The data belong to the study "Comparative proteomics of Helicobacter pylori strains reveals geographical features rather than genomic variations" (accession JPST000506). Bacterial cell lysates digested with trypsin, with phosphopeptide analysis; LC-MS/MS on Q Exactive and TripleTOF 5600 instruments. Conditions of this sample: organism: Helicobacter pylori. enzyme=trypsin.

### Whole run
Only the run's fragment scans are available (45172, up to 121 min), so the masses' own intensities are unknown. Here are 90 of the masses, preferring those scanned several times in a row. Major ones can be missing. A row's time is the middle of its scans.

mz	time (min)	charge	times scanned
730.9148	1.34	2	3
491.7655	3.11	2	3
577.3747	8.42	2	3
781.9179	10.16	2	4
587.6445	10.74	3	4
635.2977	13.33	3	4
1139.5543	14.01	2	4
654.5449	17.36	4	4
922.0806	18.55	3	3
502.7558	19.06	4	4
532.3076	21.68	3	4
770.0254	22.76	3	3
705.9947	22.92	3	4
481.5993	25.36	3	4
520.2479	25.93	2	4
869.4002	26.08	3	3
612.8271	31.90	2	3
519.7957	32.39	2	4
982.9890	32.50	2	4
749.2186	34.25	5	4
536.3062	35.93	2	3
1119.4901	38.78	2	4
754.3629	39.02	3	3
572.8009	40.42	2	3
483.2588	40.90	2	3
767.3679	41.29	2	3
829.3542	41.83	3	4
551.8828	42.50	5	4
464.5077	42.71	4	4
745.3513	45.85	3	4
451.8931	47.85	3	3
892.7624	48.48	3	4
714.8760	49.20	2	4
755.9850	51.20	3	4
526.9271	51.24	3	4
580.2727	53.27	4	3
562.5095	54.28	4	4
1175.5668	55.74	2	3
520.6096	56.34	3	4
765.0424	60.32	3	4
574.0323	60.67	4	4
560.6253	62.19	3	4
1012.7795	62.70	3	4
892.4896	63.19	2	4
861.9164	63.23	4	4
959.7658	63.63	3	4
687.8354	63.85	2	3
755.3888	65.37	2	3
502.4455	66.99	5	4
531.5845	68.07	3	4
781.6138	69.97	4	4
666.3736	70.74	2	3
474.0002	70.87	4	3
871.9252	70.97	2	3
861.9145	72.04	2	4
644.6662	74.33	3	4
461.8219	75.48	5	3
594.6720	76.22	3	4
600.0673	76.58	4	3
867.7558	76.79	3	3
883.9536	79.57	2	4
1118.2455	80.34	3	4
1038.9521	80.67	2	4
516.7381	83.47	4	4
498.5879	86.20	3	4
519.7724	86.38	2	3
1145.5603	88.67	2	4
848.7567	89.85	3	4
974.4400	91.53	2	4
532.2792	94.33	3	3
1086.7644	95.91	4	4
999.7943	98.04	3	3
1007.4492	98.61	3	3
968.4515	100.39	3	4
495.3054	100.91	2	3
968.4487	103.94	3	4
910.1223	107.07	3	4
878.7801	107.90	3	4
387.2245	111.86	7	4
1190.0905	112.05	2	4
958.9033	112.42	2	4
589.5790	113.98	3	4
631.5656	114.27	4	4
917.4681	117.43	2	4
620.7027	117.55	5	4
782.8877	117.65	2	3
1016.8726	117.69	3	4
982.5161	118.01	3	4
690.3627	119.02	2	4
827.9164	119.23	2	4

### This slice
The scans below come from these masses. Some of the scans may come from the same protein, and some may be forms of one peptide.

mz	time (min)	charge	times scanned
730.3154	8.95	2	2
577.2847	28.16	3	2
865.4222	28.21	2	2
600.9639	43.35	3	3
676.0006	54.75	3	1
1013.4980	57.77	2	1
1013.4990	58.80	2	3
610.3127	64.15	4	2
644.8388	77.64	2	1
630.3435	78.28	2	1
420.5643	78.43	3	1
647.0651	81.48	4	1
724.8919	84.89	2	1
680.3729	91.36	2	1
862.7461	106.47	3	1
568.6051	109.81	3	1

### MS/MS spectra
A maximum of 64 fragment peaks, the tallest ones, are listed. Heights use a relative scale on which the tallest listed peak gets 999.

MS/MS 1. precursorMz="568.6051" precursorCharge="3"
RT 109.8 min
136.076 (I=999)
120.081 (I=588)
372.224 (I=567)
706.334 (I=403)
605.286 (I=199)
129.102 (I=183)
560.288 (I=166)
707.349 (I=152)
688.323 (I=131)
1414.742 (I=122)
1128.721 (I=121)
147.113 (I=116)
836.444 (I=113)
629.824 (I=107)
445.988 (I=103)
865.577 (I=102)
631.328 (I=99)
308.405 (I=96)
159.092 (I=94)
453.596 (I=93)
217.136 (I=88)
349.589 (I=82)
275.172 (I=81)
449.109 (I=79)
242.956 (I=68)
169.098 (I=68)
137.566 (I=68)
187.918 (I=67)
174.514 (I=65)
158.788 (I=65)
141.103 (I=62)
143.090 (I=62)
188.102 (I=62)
Likeliest peptide: RFWDTYQFGMPAGK (very strong, 99%)
Protein: Outer membrane beta-barrel protein HofF (hofF, A0AB37V2W3)
Assigned peaks:
imm(F): 120.081
y1-H2O: 129.102
imm(Y): 136.076
internal PA-CO: 141.103
y1: 147.113
imm(W): 159.092
internal PA: 169.098
y3: 275.172
y4: 372.224
y6: 560.288
b4: 605.286
b5-H2O: 688.323
b5: 706.334
y7: 707.349

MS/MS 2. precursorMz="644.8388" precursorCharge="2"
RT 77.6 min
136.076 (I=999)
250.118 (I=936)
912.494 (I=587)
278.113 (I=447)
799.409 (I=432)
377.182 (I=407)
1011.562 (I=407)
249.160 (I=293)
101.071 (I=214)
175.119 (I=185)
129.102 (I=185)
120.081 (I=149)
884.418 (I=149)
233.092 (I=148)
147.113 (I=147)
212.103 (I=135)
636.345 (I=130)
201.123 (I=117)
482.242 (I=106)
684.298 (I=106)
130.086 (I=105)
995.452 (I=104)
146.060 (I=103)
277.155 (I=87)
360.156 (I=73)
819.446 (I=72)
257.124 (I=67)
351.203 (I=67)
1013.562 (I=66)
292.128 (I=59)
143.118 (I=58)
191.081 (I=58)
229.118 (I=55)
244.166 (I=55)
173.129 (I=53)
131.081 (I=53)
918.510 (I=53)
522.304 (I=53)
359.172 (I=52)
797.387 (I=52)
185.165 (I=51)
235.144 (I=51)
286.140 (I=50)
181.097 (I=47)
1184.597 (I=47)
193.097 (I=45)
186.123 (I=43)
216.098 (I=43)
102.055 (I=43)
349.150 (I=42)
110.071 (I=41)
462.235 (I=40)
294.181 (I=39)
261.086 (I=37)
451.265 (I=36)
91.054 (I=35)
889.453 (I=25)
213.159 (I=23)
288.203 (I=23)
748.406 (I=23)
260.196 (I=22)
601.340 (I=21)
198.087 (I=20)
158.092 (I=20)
Likeliest peptide: NYVIYNAYLR (very strong, 99%)
Protein: Outer membrane beta-barrel protein HofF (hofF, A0AB37V2W3)
Assigned peaks:
imm(Y): 136.076
y1-NH3: 158.092
y1: 175.119
internal VI-CO: 185.165
internal VI: 213.159
internal IY-CO: 249.160
a2: 250.118
b2-NH3: 261.086
internal IY: 277.155
b2: 278.113
y2: 288.203
internal YNA: 349.150
b3-H2O: 359.172
b3-NH3: 360.156
b3: 377.182
y3: 451.265
internal IYNA: 462.235
y4: 522.304
y5: 636.345
y6: 799.409
y7: 912.494
y8: 1011.562

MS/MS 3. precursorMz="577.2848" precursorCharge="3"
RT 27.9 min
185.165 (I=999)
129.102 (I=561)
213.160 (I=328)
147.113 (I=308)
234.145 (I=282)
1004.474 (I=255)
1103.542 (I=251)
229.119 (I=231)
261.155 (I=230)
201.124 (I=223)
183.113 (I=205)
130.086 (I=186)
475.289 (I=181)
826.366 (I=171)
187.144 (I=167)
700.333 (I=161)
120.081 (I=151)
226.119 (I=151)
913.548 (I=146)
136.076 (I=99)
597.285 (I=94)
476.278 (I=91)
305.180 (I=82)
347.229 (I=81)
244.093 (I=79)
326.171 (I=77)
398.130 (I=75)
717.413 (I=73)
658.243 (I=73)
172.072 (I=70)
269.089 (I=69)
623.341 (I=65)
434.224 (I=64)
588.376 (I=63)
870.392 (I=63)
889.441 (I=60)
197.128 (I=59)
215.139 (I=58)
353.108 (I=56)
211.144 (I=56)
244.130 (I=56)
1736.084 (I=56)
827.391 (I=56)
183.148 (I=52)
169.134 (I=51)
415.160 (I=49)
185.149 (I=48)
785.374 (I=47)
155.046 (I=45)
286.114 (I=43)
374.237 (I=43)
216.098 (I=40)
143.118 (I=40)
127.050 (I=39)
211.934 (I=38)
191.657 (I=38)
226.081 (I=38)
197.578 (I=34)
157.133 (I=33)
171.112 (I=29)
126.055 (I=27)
Likeliest peptide: VLGNNEVDEHFELSK (very strong, 99%)
Protein: Alkyl hydroperoxide reductase C (ahpC, P21762)
Assigned peaks:
imm(F): 120.081
y1-H2O: 129.102
y1-NH3: 130.086
internal LG-CO: 143.118
y1: 147.113
internal LG: 171.112
internal GN: 172.072
internal LS-H2O: 183.113
a2: 185.165
internal LS: 201.124
b2: 213.160
internal NE-CO: 216.098
internal NE-H2O: 226.081
internal EV: 229.119
y2: 234.145
internal NE: 244.093
internal GNN: 286.114
y3: 347.229
internal GNNE: 415.160
y4: 476.278
y5: 623.341
y7: 889.441
y8: 1004.474
y9: 1103.542

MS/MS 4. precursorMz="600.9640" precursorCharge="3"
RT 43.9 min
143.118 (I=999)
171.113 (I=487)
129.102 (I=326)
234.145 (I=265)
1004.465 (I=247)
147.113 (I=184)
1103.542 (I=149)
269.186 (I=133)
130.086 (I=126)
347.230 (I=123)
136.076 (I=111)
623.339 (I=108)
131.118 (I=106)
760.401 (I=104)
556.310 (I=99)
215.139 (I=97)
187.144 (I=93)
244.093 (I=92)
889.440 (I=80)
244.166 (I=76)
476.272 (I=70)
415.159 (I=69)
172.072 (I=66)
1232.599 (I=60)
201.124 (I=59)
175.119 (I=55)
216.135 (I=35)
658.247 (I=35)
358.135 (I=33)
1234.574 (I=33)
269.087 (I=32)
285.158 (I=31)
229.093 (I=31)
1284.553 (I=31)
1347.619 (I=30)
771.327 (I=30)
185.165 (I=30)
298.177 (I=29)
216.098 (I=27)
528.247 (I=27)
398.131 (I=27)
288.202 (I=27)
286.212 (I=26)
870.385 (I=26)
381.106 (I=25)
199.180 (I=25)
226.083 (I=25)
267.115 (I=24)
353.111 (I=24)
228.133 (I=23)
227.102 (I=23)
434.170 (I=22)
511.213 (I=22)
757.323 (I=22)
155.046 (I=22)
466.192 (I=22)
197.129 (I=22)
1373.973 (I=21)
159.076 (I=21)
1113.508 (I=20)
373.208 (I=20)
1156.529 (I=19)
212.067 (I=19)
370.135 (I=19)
Compared with scan 3, the neutral mass is about 71.04 Da heavier. Shared peaks include that scan's y1, y2, y3, y4, y5, y7, y8 and y9.
Likeliest peptide: AVLGNNEVDEHFELSK (very strong, 99%)
Protein: Alkyl hydroperoxide reductase C (ahpC, P21762)
Assigned peaks:
y1-H2O: 129.102
y1-NH3: 130.086
a2: 143.118
y1: 147.113
b2: 171.113
internal GN: 172.072
internal LS: 201.124
internal NE-CO: 216.098
y2-H2O: 216.135
internal NE-H2O: 226.083
internal NN: 229.093
y2: 234.145
internal NE: 244.093
internal LGN: 285.158
y3: 347.230
internal NNE: 358.135
internal GNNE: 415.159
y4: 476.272
y5: 623.339
y6: 760.401
y7: 889.440
y8: 1004.465
y9: 1103.542

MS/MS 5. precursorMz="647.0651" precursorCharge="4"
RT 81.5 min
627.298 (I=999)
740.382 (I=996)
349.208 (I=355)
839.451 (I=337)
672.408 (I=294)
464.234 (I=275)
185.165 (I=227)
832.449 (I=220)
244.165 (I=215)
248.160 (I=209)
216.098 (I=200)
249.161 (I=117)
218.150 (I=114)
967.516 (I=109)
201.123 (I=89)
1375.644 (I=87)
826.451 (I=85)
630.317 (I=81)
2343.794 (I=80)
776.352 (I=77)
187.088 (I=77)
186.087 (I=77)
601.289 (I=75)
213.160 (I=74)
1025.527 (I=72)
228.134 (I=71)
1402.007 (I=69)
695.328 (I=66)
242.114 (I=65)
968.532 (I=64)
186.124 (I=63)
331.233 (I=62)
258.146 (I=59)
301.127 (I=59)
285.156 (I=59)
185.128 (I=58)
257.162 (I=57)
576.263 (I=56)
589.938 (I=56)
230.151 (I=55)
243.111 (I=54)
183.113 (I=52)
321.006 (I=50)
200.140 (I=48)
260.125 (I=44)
Likeliest peptide: SATANGHHLDGSLGGWGGAVIYDTTK (strong, 90%)
Protein: Outer membrane beta-barrel protein HofF (hofF, A0AB37V2W3)
Assigned peaks:
internal SL-H2O: 183.113
internal VI-CO: 185.165
internal AN: 186.087
internal SL: 201.123
internal VI: 213.160
internal LGG: 228.134
y2-H2O: 230.151
b3-H2O: 242.114
internal ANG: 243.111
y2: 248.160
internal GSL: 258.146
b3: 260.125
internal GGAV: 285.156
internal GGW: 301.127
y3: 349.208
y4: 464.234
y5: 627.298
y6: 740.382
y7: 839.451
y9: 967.516
b15: 1375.644

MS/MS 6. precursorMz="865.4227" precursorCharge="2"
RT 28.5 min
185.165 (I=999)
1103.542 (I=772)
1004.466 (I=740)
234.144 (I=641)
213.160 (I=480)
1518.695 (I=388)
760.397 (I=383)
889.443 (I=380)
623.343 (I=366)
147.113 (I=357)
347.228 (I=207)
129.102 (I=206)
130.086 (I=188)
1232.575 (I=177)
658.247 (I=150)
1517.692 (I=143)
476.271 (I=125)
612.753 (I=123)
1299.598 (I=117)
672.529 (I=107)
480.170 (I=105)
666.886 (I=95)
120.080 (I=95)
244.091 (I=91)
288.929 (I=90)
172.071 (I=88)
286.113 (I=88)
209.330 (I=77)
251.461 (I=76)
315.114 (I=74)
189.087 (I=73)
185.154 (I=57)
The same neutral mass as scan 3, in a different charge state. Shared peaks include scan 3's y1, y2, y3, y4, y5, y7, y8 and y9.
Likeliest peptide: VLGNNEVDEHFELSK (very strong, 99%)
Protein: Alkyl hydroperoxide reductase C (ahpC, P21762)
Assigned peaks:
imm(F): 120.080
y1-H2O: 129.102
y1-NH3: 130.086
y1: 147.113
internal GN: 172.071
a2: 185.165
b2: 213.160
y2: 234.144
internal NE: 244.091
internal GNN: 286.113
y3: 347.228
y4: 476.271
y5: 623.343
y6: 760.397
y7: 889.443
y8: 1004.466
y9: 1103.542
y10: 1232.575
y13: 1517.692

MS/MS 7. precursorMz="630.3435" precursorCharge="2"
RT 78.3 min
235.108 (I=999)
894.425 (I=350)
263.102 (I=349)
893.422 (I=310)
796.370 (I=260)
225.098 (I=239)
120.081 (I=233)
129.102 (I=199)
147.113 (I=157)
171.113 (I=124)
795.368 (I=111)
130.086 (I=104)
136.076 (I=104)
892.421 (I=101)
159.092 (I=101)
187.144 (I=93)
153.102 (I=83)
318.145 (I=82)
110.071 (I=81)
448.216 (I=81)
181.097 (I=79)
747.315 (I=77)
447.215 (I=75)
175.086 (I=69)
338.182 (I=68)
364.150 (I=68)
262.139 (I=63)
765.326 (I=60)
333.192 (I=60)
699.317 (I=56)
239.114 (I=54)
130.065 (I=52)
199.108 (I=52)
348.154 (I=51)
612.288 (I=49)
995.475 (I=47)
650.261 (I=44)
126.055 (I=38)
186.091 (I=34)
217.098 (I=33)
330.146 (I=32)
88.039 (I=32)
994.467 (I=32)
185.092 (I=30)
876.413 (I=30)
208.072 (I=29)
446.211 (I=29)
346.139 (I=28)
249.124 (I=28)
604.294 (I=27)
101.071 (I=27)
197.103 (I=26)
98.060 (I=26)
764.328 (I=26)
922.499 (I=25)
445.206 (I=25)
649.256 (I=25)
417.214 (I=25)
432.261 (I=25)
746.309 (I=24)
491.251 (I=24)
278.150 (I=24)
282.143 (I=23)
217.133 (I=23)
Likeliest peptide: SHIFTEIVWK (very strong, 99%)
Protein: Outer membrane beta-barrel protein HofF (hofF, A0AB37V2W3)
Assigned peaks:
imm(H): 110.071
imm(F): 120.081
y1-H2O: 129.102
y1-NH3: 130.086
y1: 147.113
imm(W): 159.092
a2: 197.103
b2: 225.098
y2: 333.192
b3: 338.182
y3: 432.261
y7: 922.499

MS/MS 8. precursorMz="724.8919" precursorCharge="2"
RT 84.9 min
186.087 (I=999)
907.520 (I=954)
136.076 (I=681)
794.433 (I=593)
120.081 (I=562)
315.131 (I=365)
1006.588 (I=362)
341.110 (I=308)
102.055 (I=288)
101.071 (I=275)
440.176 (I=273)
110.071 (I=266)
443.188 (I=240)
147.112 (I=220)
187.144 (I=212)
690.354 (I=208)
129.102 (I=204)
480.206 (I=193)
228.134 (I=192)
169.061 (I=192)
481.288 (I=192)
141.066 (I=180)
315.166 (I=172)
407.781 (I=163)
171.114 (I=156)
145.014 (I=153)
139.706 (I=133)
Likeliest peptide: ANEQVLSLNLGYK (very strong, 99%)
Protein: Outer membrane beta-barrel protein HofF (hofF, A0AB37V2W3)
Assigned peaks:
imm(Q): 101.071
imm(E): 102.055
y1-H2O: 129.102
imm(Y): 136.076
y1: 147.112
b2-NH3: 169.061
internal LG: 171.114
b2: 186.087
internal QV: 228.134
b3: 315.131
internal SLN: 315.166
b4: 443.188
y7: 794.433
y8: 907.520
y9: 1006.588

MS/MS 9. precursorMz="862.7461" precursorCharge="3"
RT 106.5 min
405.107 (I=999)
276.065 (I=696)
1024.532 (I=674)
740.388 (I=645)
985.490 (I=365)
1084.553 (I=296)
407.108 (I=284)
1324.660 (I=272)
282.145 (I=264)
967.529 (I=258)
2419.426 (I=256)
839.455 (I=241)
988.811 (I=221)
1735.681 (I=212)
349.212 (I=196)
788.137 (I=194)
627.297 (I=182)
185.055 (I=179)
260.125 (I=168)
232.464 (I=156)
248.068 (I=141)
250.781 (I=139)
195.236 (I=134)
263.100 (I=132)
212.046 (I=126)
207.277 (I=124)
Relative to scan 5, the neutral mass is about 0.99 Da heavier. Shared peaks include that scan's b3, y3, y5, y6, y7 and y9.
Likeliest peptide: SATAN[+0.9840]GHHLDGSLGGWGGAVIYDTTK (strong, 90%)
Protein: Outer membrane beta-barrel protein HofF (hofF, A0AB37V2W3)
Assigned peaks:
b3: 260.125
y3: 349.212
y5: 627.297
y6: 740.388
y7: 839.455
y9: 967.529
y10: 1024.532
y13: 1324.660

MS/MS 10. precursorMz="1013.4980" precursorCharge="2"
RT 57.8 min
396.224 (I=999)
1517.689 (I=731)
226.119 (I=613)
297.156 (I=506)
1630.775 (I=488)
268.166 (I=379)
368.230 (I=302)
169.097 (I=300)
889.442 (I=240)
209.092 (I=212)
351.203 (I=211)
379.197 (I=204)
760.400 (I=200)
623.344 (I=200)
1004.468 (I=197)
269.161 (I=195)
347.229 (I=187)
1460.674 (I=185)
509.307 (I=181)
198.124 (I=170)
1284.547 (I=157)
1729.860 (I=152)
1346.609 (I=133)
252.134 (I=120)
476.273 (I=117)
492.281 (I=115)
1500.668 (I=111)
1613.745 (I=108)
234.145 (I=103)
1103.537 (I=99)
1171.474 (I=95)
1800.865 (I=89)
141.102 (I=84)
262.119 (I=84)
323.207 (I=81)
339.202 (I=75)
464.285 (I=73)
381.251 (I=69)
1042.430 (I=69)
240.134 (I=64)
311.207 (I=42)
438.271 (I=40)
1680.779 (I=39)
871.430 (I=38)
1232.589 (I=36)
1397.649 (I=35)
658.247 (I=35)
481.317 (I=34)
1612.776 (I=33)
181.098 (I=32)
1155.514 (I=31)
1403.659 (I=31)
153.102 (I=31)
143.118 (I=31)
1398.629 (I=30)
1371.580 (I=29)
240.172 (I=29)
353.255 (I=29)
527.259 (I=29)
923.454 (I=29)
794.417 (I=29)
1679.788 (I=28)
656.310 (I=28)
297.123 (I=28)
Compared with scan 4, the neutral mass is about 225.11 Da heavier. Recurring here: that scan's y2, y3, y4, y5, y6, y7, y8 and y9. Shifted by that mass: scan 4's b2 to 396.224 (b4 here).
Likeliest peptide: [+57.0215]-APAVLGNNEVDEHFELSK (moderate, 65%)
Protein: Alkyl hydroperoxide reductase C (ahpC, P21762), if the peptide is right
Assigned peaks:
internal PA-CO: 141.102
internal PA: 169.097
a2: 198.124
b2: 226.119
y2: 234.145
internal PAV: 268.166
a3: 269.161
b3: 297.156
y3: 347.229
a4: 368.230
internal PAVL: 381.251
b4: 396.224
internal PAVLG: 438.271
y4: 476.273
a5: 481.317
b5: 509.307
internal HFEL: 527.259
y5: 623.344
y6: 760.400
b8: 794.417
y7-H2O: 871.430
y7: 889.442
b9: 923.454
y8: 1004.468
y9: 1103.537
y10: 1232.589
b13: 1403.659
y12: 1460.674
y13-NH3: 1500.668
y13: 1517.689
y14-H2O: 1612.776
y14-NH3: 1613.745
y14: 1630.775
y16: 1800.865

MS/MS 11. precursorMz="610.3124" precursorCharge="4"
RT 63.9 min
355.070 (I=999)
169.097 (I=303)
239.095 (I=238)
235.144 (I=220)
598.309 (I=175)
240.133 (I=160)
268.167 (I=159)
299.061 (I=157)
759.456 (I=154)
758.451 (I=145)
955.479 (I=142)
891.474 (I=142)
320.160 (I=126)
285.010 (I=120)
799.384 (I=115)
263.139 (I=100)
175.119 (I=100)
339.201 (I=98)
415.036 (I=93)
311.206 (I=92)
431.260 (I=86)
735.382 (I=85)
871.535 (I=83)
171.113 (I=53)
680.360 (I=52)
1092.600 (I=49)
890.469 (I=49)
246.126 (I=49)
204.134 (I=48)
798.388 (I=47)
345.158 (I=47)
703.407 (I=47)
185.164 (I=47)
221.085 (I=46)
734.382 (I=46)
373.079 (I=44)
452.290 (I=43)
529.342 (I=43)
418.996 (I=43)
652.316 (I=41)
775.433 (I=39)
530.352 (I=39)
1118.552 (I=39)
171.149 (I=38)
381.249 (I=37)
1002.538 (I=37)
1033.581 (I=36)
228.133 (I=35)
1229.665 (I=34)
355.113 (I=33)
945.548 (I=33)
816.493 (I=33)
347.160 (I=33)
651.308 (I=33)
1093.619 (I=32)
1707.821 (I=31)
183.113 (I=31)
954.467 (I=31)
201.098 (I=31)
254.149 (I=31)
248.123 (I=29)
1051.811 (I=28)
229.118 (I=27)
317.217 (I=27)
Likeliest peptide: APAVLGNNEVDEHFELSK[+57.0215]NLGK (moderate, 75%)
Protein: Alkyl hydroperoxide reductase C (ahpC, P21762), if the peptide is right
Assigned peaks:
b2: 169.097
y2: 204.134
y6+++: 235.144
b3: 240.133
internal PAV: 268.167
a4: 311.206
y3: 317.217
b4: 339.201
internal PAVL: 381.249
y4: 431.260
b5: 452.290
y6: 703.407
y7: 816.493
y8: 945.548
y9: 1092.600
y10: 1229.665

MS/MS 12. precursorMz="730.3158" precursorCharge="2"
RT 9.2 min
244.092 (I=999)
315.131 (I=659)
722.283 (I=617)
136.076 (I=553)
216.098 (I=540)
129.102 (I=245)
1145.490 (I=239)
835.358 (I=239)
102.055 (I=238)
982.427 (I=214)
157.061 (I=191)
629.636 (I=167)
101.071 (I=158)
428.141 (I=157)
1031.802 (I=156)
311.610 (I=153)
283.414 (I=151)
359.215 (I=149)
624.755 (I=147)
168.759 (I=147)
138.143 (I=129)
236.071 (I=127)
Likeliest peptide: NEAYFISDEEDK (strong, 90%)
Protein: UPF0763 protein HP_0664 (HP_0664, P64663)
Assigned peaks:
imm(E): 102.055
y1-H2O: 129.102
imm(Y): 136.076
a2: 216.098
b2: 244.092
b3: 315.131
y6: 722.283
y7: 835.358
y8: 982.427
y9: 1145.490

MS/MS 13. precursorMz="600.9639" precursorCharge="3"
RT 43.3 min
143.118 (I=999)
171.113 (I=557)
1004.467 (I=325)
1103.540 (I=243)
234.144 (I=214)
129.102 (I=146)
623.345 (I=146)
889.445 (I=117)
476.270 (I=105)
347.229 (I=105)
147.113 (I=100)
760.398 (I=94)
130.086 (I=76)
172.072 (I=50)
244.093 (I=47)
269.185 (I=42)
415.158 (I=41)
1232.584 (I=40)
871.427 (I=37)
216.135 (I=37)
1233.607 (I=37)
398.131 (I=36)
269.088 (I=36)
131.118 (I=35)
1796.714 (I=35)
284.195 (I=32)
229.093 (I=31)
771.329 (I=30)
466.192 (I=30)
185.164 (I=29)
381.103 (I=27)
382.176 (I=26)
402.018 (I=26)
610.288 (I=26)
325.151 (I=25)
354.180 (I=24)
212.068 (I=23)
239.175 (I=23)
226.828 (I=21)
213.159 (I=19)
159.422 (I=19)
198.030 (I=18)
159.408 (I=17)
The same precursor as scan 4. Shared peaks include that scan's y2, y3, y4, y5, y6, y7, y8 and y9.
Likeliest peptide: AVLGNNEVDEHFELSK (very strong, 99%)
Protein: Alkyl hydroperoxide reductase C (ahpC, P21762)
Assigned peaks:
y1-H2O: 129.102
y1-NH3: 130.086
a2: 143.118
y1: 147.113
b2: 171.113
internal GN: 172.072
internal VL-CO: 185.164
internal VL: 213.159
y2-H2O: 216.135
internal NN: 229.093
y2: 234.144
internal NE: 244.093
b3: 284.195
y3: 347.229
internal GNNE: 415.158
y4: 476.270
y5: 623.345
y6: 760.398
y7-H2O: 871.427
y7: 889.445
y8: 1004.467
y9: 1103.540
y10: 1232.584

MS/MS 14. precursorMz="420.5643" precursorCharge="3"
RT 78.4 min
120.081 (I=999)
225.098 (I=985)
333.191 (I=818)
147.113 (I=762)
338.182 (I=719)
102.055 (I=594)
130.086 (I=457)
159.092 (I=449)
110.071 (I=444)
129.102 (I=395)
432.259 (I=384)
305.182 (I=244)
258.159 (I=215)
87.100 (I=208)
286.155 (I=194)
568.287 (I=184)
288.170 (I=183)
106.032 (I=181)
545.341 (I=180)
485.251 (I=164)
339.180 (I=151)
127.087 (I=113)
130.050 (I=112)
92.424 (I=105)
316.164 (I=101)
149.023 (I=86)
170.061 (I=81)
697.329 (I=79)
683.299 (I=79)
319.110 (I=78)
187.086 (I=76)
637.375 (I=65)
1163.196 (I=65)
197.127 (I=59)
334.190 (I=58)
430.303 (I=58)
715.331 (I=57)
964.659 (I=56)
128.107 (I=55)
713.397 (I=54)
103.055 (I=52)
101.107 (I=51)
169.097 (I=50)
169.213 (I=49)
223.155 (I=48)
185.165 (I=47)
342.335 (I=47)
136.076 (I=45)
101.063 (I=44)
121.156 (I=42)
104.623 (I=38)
The same neutral mass as scan 7, at another charge and at about the same time. Shared peaks include that scan's b2, b3, y1, y2 and y3.
Likeliest peptide: SHIFTEIVWK (very strong, 99%)
Protein: Outer membrane beta-barrel protein HofF (hofF, A0AB37V2W3)
Assigned peaks:
imm(K): 101.107
imm(E): 102.055
imm(H): 110.071
imm(F): 120.081
y1-H2O: 129.102
y1-NH3: 130.086
y1: 147.113
imm(W): 159.092
b2: 225.098
internal VW-CO: 258.159
internal VW: 286.155
y2-NH3: 316.164
y2: 333.191
b3: 338.182
y3: 432.259
b4: 485.251
y4: 545.341
b5-H2O: 568.287
b6-H2O: 697.329
b6: 715.331

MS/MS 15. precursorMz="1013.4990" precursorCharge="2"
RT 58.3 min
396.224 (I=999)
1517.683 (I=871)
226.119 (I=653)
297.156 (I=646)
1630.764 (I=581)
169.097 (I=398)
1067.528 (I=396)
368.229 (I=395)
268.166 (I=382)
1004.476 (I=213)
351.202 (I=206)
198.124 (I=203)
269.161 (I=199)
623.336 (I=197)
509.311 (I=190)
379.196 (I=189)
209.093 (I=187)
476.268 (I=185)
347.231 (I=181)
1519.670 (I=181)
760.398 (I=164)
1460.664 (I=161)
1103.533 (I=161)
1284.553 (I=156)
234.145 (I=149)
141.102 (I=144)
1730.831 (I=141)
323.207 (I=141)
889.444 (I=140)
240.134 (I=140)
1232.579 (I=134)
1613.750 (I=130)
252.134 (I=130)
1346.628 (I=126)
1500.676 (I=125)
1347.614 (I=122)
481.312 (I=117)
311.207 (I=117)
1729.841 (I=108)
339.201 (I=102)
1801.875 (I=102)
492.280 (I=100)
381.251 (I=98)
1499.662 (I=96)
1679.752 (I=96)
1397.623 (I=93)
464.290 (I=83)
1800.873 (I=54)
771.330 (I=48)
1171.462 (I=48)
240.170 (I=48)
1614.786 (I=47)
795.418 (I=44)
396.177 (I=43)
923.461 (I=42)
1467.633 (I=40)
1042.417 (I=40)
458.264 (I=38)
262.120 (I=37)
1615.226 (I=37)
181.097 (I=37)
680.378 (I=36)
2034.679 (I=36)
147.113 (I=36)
Compared with scan 4, this peptide measures about 225.11 Da heavier. Shared peaks include scan 4's y2, y3, y4, y5, y6, y7, y8 and y9. Moved by the same mass: scan 4's b2 to 396.224 (b4 here).
Likeliest peptide: [+57.0215]-APAVLGNNEVDEHFELSK (moderate, 65%)
Protein: Alkyl hydroperoxide reductase C (ahpC, P21762), if the peptide is right
Assigned peaks:
internal PA-CO: 141.102
y1: 147.113
internal PA: 169.097
a2: 198.124
b2: 226.119
y2: 234.145
internal PAV: 268.166
a3: 269.161
b3: 297.156
y3: 347.231
a4: 368.229
internal PAVL: 381.251
b4: 396.224
y4-H2O: 458.264
y4: 476.268
a5: 481.312
b5: 509.311
y5: 623.336
b7: 680.378
y6: 760.398
y7: 889.444
b9: 923.461
y8: 1004.476
y9: 1103.533
y10: 1232.579
y11: 1346.628
y12: 1460.664
y13-H2O: 1499.662
y13-NH3: 1500.676
y13: 1517.683
y14-NH3: 1613.750
y14: 1630.764
b15: 1679.752
y15: 1729.841
y15 isotope: 1730.831
y16: 1800.873
y16 isotope: 1801.875

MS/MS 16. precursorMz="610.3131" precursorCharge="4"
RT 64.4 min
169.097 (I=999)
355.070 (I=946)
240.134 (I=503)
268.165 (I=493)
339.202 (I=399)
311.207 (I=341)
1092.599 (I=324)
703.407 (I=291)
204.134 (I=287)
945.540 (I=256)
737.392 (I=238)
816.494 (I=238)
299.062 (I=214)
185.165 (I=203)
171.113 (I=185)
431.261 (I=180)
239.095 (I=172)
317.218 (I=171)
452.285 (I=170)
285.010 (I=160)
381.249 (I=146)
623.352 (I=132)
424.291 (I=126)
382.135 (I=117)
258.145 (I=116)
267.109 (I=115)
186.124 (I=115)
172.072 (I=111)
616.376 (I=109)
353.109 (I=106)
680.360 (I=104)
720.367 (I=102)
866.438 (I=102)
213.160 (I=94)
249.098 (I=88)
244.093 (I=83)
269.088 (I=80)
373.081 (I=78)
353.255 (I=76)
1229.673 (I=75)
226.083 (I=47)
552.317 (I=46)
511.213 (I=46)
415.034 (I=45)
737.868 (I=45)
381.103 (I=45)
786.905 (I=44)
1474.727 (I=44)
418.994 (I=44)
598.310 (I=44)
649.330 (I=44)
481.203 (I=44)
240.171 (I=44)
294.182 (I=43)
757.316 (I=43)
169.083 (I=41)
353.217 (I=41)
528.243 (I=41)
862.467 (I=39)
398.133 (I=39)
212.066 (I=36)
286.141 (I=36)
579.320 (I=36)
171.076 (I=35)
Likeliest peptide: APAVLGNNEVDEHFELSK[+57.0215]NLGK (strong, 90%)
Protein: Alkyl hydroperoxide reductase C (ahpC, P21762)
Assigned peaks:
b2: 169.097
internal AV: 171.113
internal GN: 172.072
internal VL-CO: 185.165
y2-H2O: 186.124
y2: 204.134
internal VL: 213.160
internal NE-H2O: 226.083
b3: 240.134
internal NE: 244.093
internal EH-H2O: 249.098
internal EH: 267.109
internal PAV: 268.165
a4: 311.207
y3: 317.218
b4: 339.202
internal PAVL: 381.249
internal DEH: 382.135
a5: 424.291
y4: 431.261
b5: 452.285
internal VDEH: 481.203
internal PAVLGN: 552.317
y5: 616.376
b7: 623.352
y6: 703.407
b8-NH3: 720.367
b8: 737.392
y13++: 786.905
y7: 816.494
b9: 866.438
y8: 945.540
y9: 1092.599
y10: 1229.673

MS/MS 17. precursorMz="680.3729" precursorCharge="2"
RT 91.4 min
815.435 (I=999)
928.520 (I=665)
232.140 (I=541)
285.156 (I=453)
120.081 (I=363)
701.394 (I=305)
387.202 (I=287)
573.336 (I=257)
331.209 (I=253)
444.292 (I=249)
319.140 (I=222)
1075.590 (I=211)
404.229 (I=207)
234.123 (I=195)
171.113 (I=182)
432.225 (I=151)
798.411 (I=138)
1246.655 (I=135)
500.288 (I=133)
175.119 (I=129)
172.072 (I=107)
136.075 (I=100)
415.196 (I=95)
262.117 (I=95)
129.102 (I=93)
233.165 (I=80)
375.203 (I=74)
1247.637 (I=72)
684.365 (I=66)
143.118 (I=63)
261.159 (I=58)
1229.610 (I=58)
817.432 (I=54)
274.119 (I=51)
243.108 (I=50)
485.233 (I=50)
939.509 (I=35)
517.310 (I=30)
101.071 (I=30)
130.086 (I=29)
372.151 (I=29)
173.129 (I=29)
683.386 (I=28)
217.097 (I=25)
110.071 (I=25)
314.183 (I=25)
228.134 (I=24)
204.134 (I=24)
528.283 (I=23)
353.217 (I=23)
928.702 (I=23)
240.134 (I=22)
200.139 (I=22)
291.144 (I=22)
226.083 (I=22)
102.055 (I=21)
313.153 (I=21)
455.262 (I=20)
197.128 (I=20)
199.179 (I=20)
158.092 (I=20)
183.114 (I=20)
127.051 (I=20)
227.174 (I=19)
Likeliest peptide: IGNFLNQELVGR (very strong, 99%)
Protein: Phosphatidylglycerol--prolipoprotein diacylglyceryl transferase (lgt, O25609)
Assigned peaks:
imm(Q): 101.071
imm(E): 102.055
imm(F): 120.081
a2: 143.118
y1-NH3: 158.092
b2: 171.113
internal GN: 172.072
y1: 175.119
internal LN-CO: 200.139
internal LN: 228.134
y2: 232.140
internal FL-CO: 233.165
internal NF-CO: 234.123
internal NQ: 243.108
internal FL: 261.159
internal NF: 262.117
b3: 285.156
y3-NH3: 314.183
internal GNF: 319.140
y3: 331.209
internal NQE: 372.151
internal NFL: 375.203
a4: 404.229
b4-NH3: 415.196
b4: 432.225
y4: 444.292
internal LNQE: 485.233
b5-NH3: 528.283
y5: 573.336
y6-H2O: 683.386
y6-NH3: 684.365
y6: 701.394
y7-NH3: 798.411
y7: 815.435
y8: 928.520
y9: 1075.590
y11: 1246.655

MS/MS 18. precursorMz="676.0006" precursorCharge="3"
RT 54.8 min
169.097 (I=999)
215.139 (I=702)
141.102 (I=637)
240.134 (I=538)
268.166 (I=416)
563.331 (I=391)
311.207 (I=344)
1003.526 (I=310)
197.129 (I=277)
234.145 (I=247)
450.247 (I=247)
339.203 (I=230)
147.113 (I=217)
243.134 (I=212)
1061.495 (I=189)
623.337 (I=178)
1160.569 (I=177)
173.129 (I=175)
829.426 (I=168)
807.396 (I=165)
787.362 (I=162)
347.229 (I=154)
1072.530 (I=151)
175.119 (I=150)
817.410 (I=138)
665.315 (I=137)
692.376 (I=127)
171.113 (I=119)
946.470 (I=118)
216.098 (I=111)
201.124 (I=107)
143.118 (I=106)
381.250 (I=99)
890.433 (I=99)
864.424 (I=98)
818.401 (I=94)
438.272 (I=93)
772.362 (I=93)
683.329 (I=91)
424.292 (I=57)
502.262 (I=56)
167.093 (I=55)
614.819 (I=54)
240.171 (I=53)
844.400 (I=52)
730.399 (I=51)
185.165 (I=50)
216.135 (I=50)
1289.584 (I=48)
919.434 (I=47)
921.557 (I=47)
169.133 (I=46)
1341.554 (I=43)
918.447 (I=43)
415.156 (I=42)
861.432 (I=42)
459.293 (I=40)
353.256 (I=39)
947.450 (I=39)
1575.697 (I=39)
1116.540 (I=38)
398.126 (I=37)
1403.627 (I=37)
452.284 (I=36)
Against scan 4, this peptide measures about 225.11 Da heavier. The peaks in common include scan 4's y1, y2, y3 and y5.
Likeliest peptide: APAVLGNNEVDEH[+57.0215]FELSK (strong, 85%)
Protein: Alkyl hydroperoxide reductase C (ahpC, P21762)
Assigned peaks:
a2: 141.102
y1: 147.113
b2: 169.097
y2-H2O: 216.135
y2: 234.145
b3: 240.134
internal PAV: 268.166
a4: 311.207
b4: 339.203
y3: 347.229
internal PAVL: 381.250
internal GNNE: 415.156
a5: 424.292
internal PAVLG: 438.272
b5: 452.284
y5: 623.337
y6: 817.410
y14++: 844.400
y7: 946.470
y8: 1061.495
y9: 1160.569
y10: 1289.584
b13: 1403.627

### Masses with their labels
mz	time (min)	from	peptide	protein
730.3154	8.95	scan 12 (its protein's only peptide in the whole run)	NEAYFISDEEDK	HP_0664 (rests on one peptide)
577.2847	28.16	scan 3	VLGNNEVDEHFELSK	ahpC
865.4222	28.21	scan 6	VLGNNEVDEHFELSK	ahpC
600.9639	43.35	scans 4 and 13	AVLGNNEVDEHFELSK	ahpC
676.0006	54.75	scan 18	APAVLGNNEVDEH[+57.0215]FELSK	ahpC
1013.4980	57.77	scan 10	[+57.0215]-APAVLGNNEVDEHFELSK (uncertain)	ahpC, if the peptide is right
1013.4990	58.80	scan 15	[+57.0215]-APAVLGNNEVDEHFELSK (uncertain)	ahpC, if the peptide is right
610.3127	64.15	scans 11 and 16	APAVLGNNEVDEHFELSK[+57.0215]NLGK	ahpC
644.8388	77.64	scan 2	NYVIYNAYLR	hofF
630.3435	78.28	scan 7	SHIFTEIVWK	hofF
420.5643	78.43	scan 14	SHIFTEIVWK	hofF
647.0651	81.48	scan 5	SATANGHHLDGSLGGWGGAVIYDTTK	hofF
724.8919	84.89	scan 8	ANEQVLSLNLGYK	hofF
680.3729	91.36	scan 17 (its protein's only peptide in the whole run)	IGNFLNQELVGR	lgt (rests on one peptide)
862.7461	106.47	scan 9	SATAN[+0.9840]GHHLDGSLGGWGGAVIYDTTK	hofF
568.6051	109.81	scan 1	RFWDTYQFGMPAGK	hofF

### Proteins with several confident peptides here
- Scans 1, 2, 5, 7, 8, 9 and 14: 5 peptides of Outer membrane beta-barrel protein HofF (hofF, A0AB37V2W3). These scans cover residues 80-105, 183-192, 329-342, 435-447 and 489-498 of its 499 residues.
- Scans 3, 4, 6, 13, 16 and 18: 4 peptides of Alkyl hydroperoxide reductase C (ahpC, P21762). These scans cover residues 12-33 of its 198 residues. Scans 10, 11 and 15 may belong here too.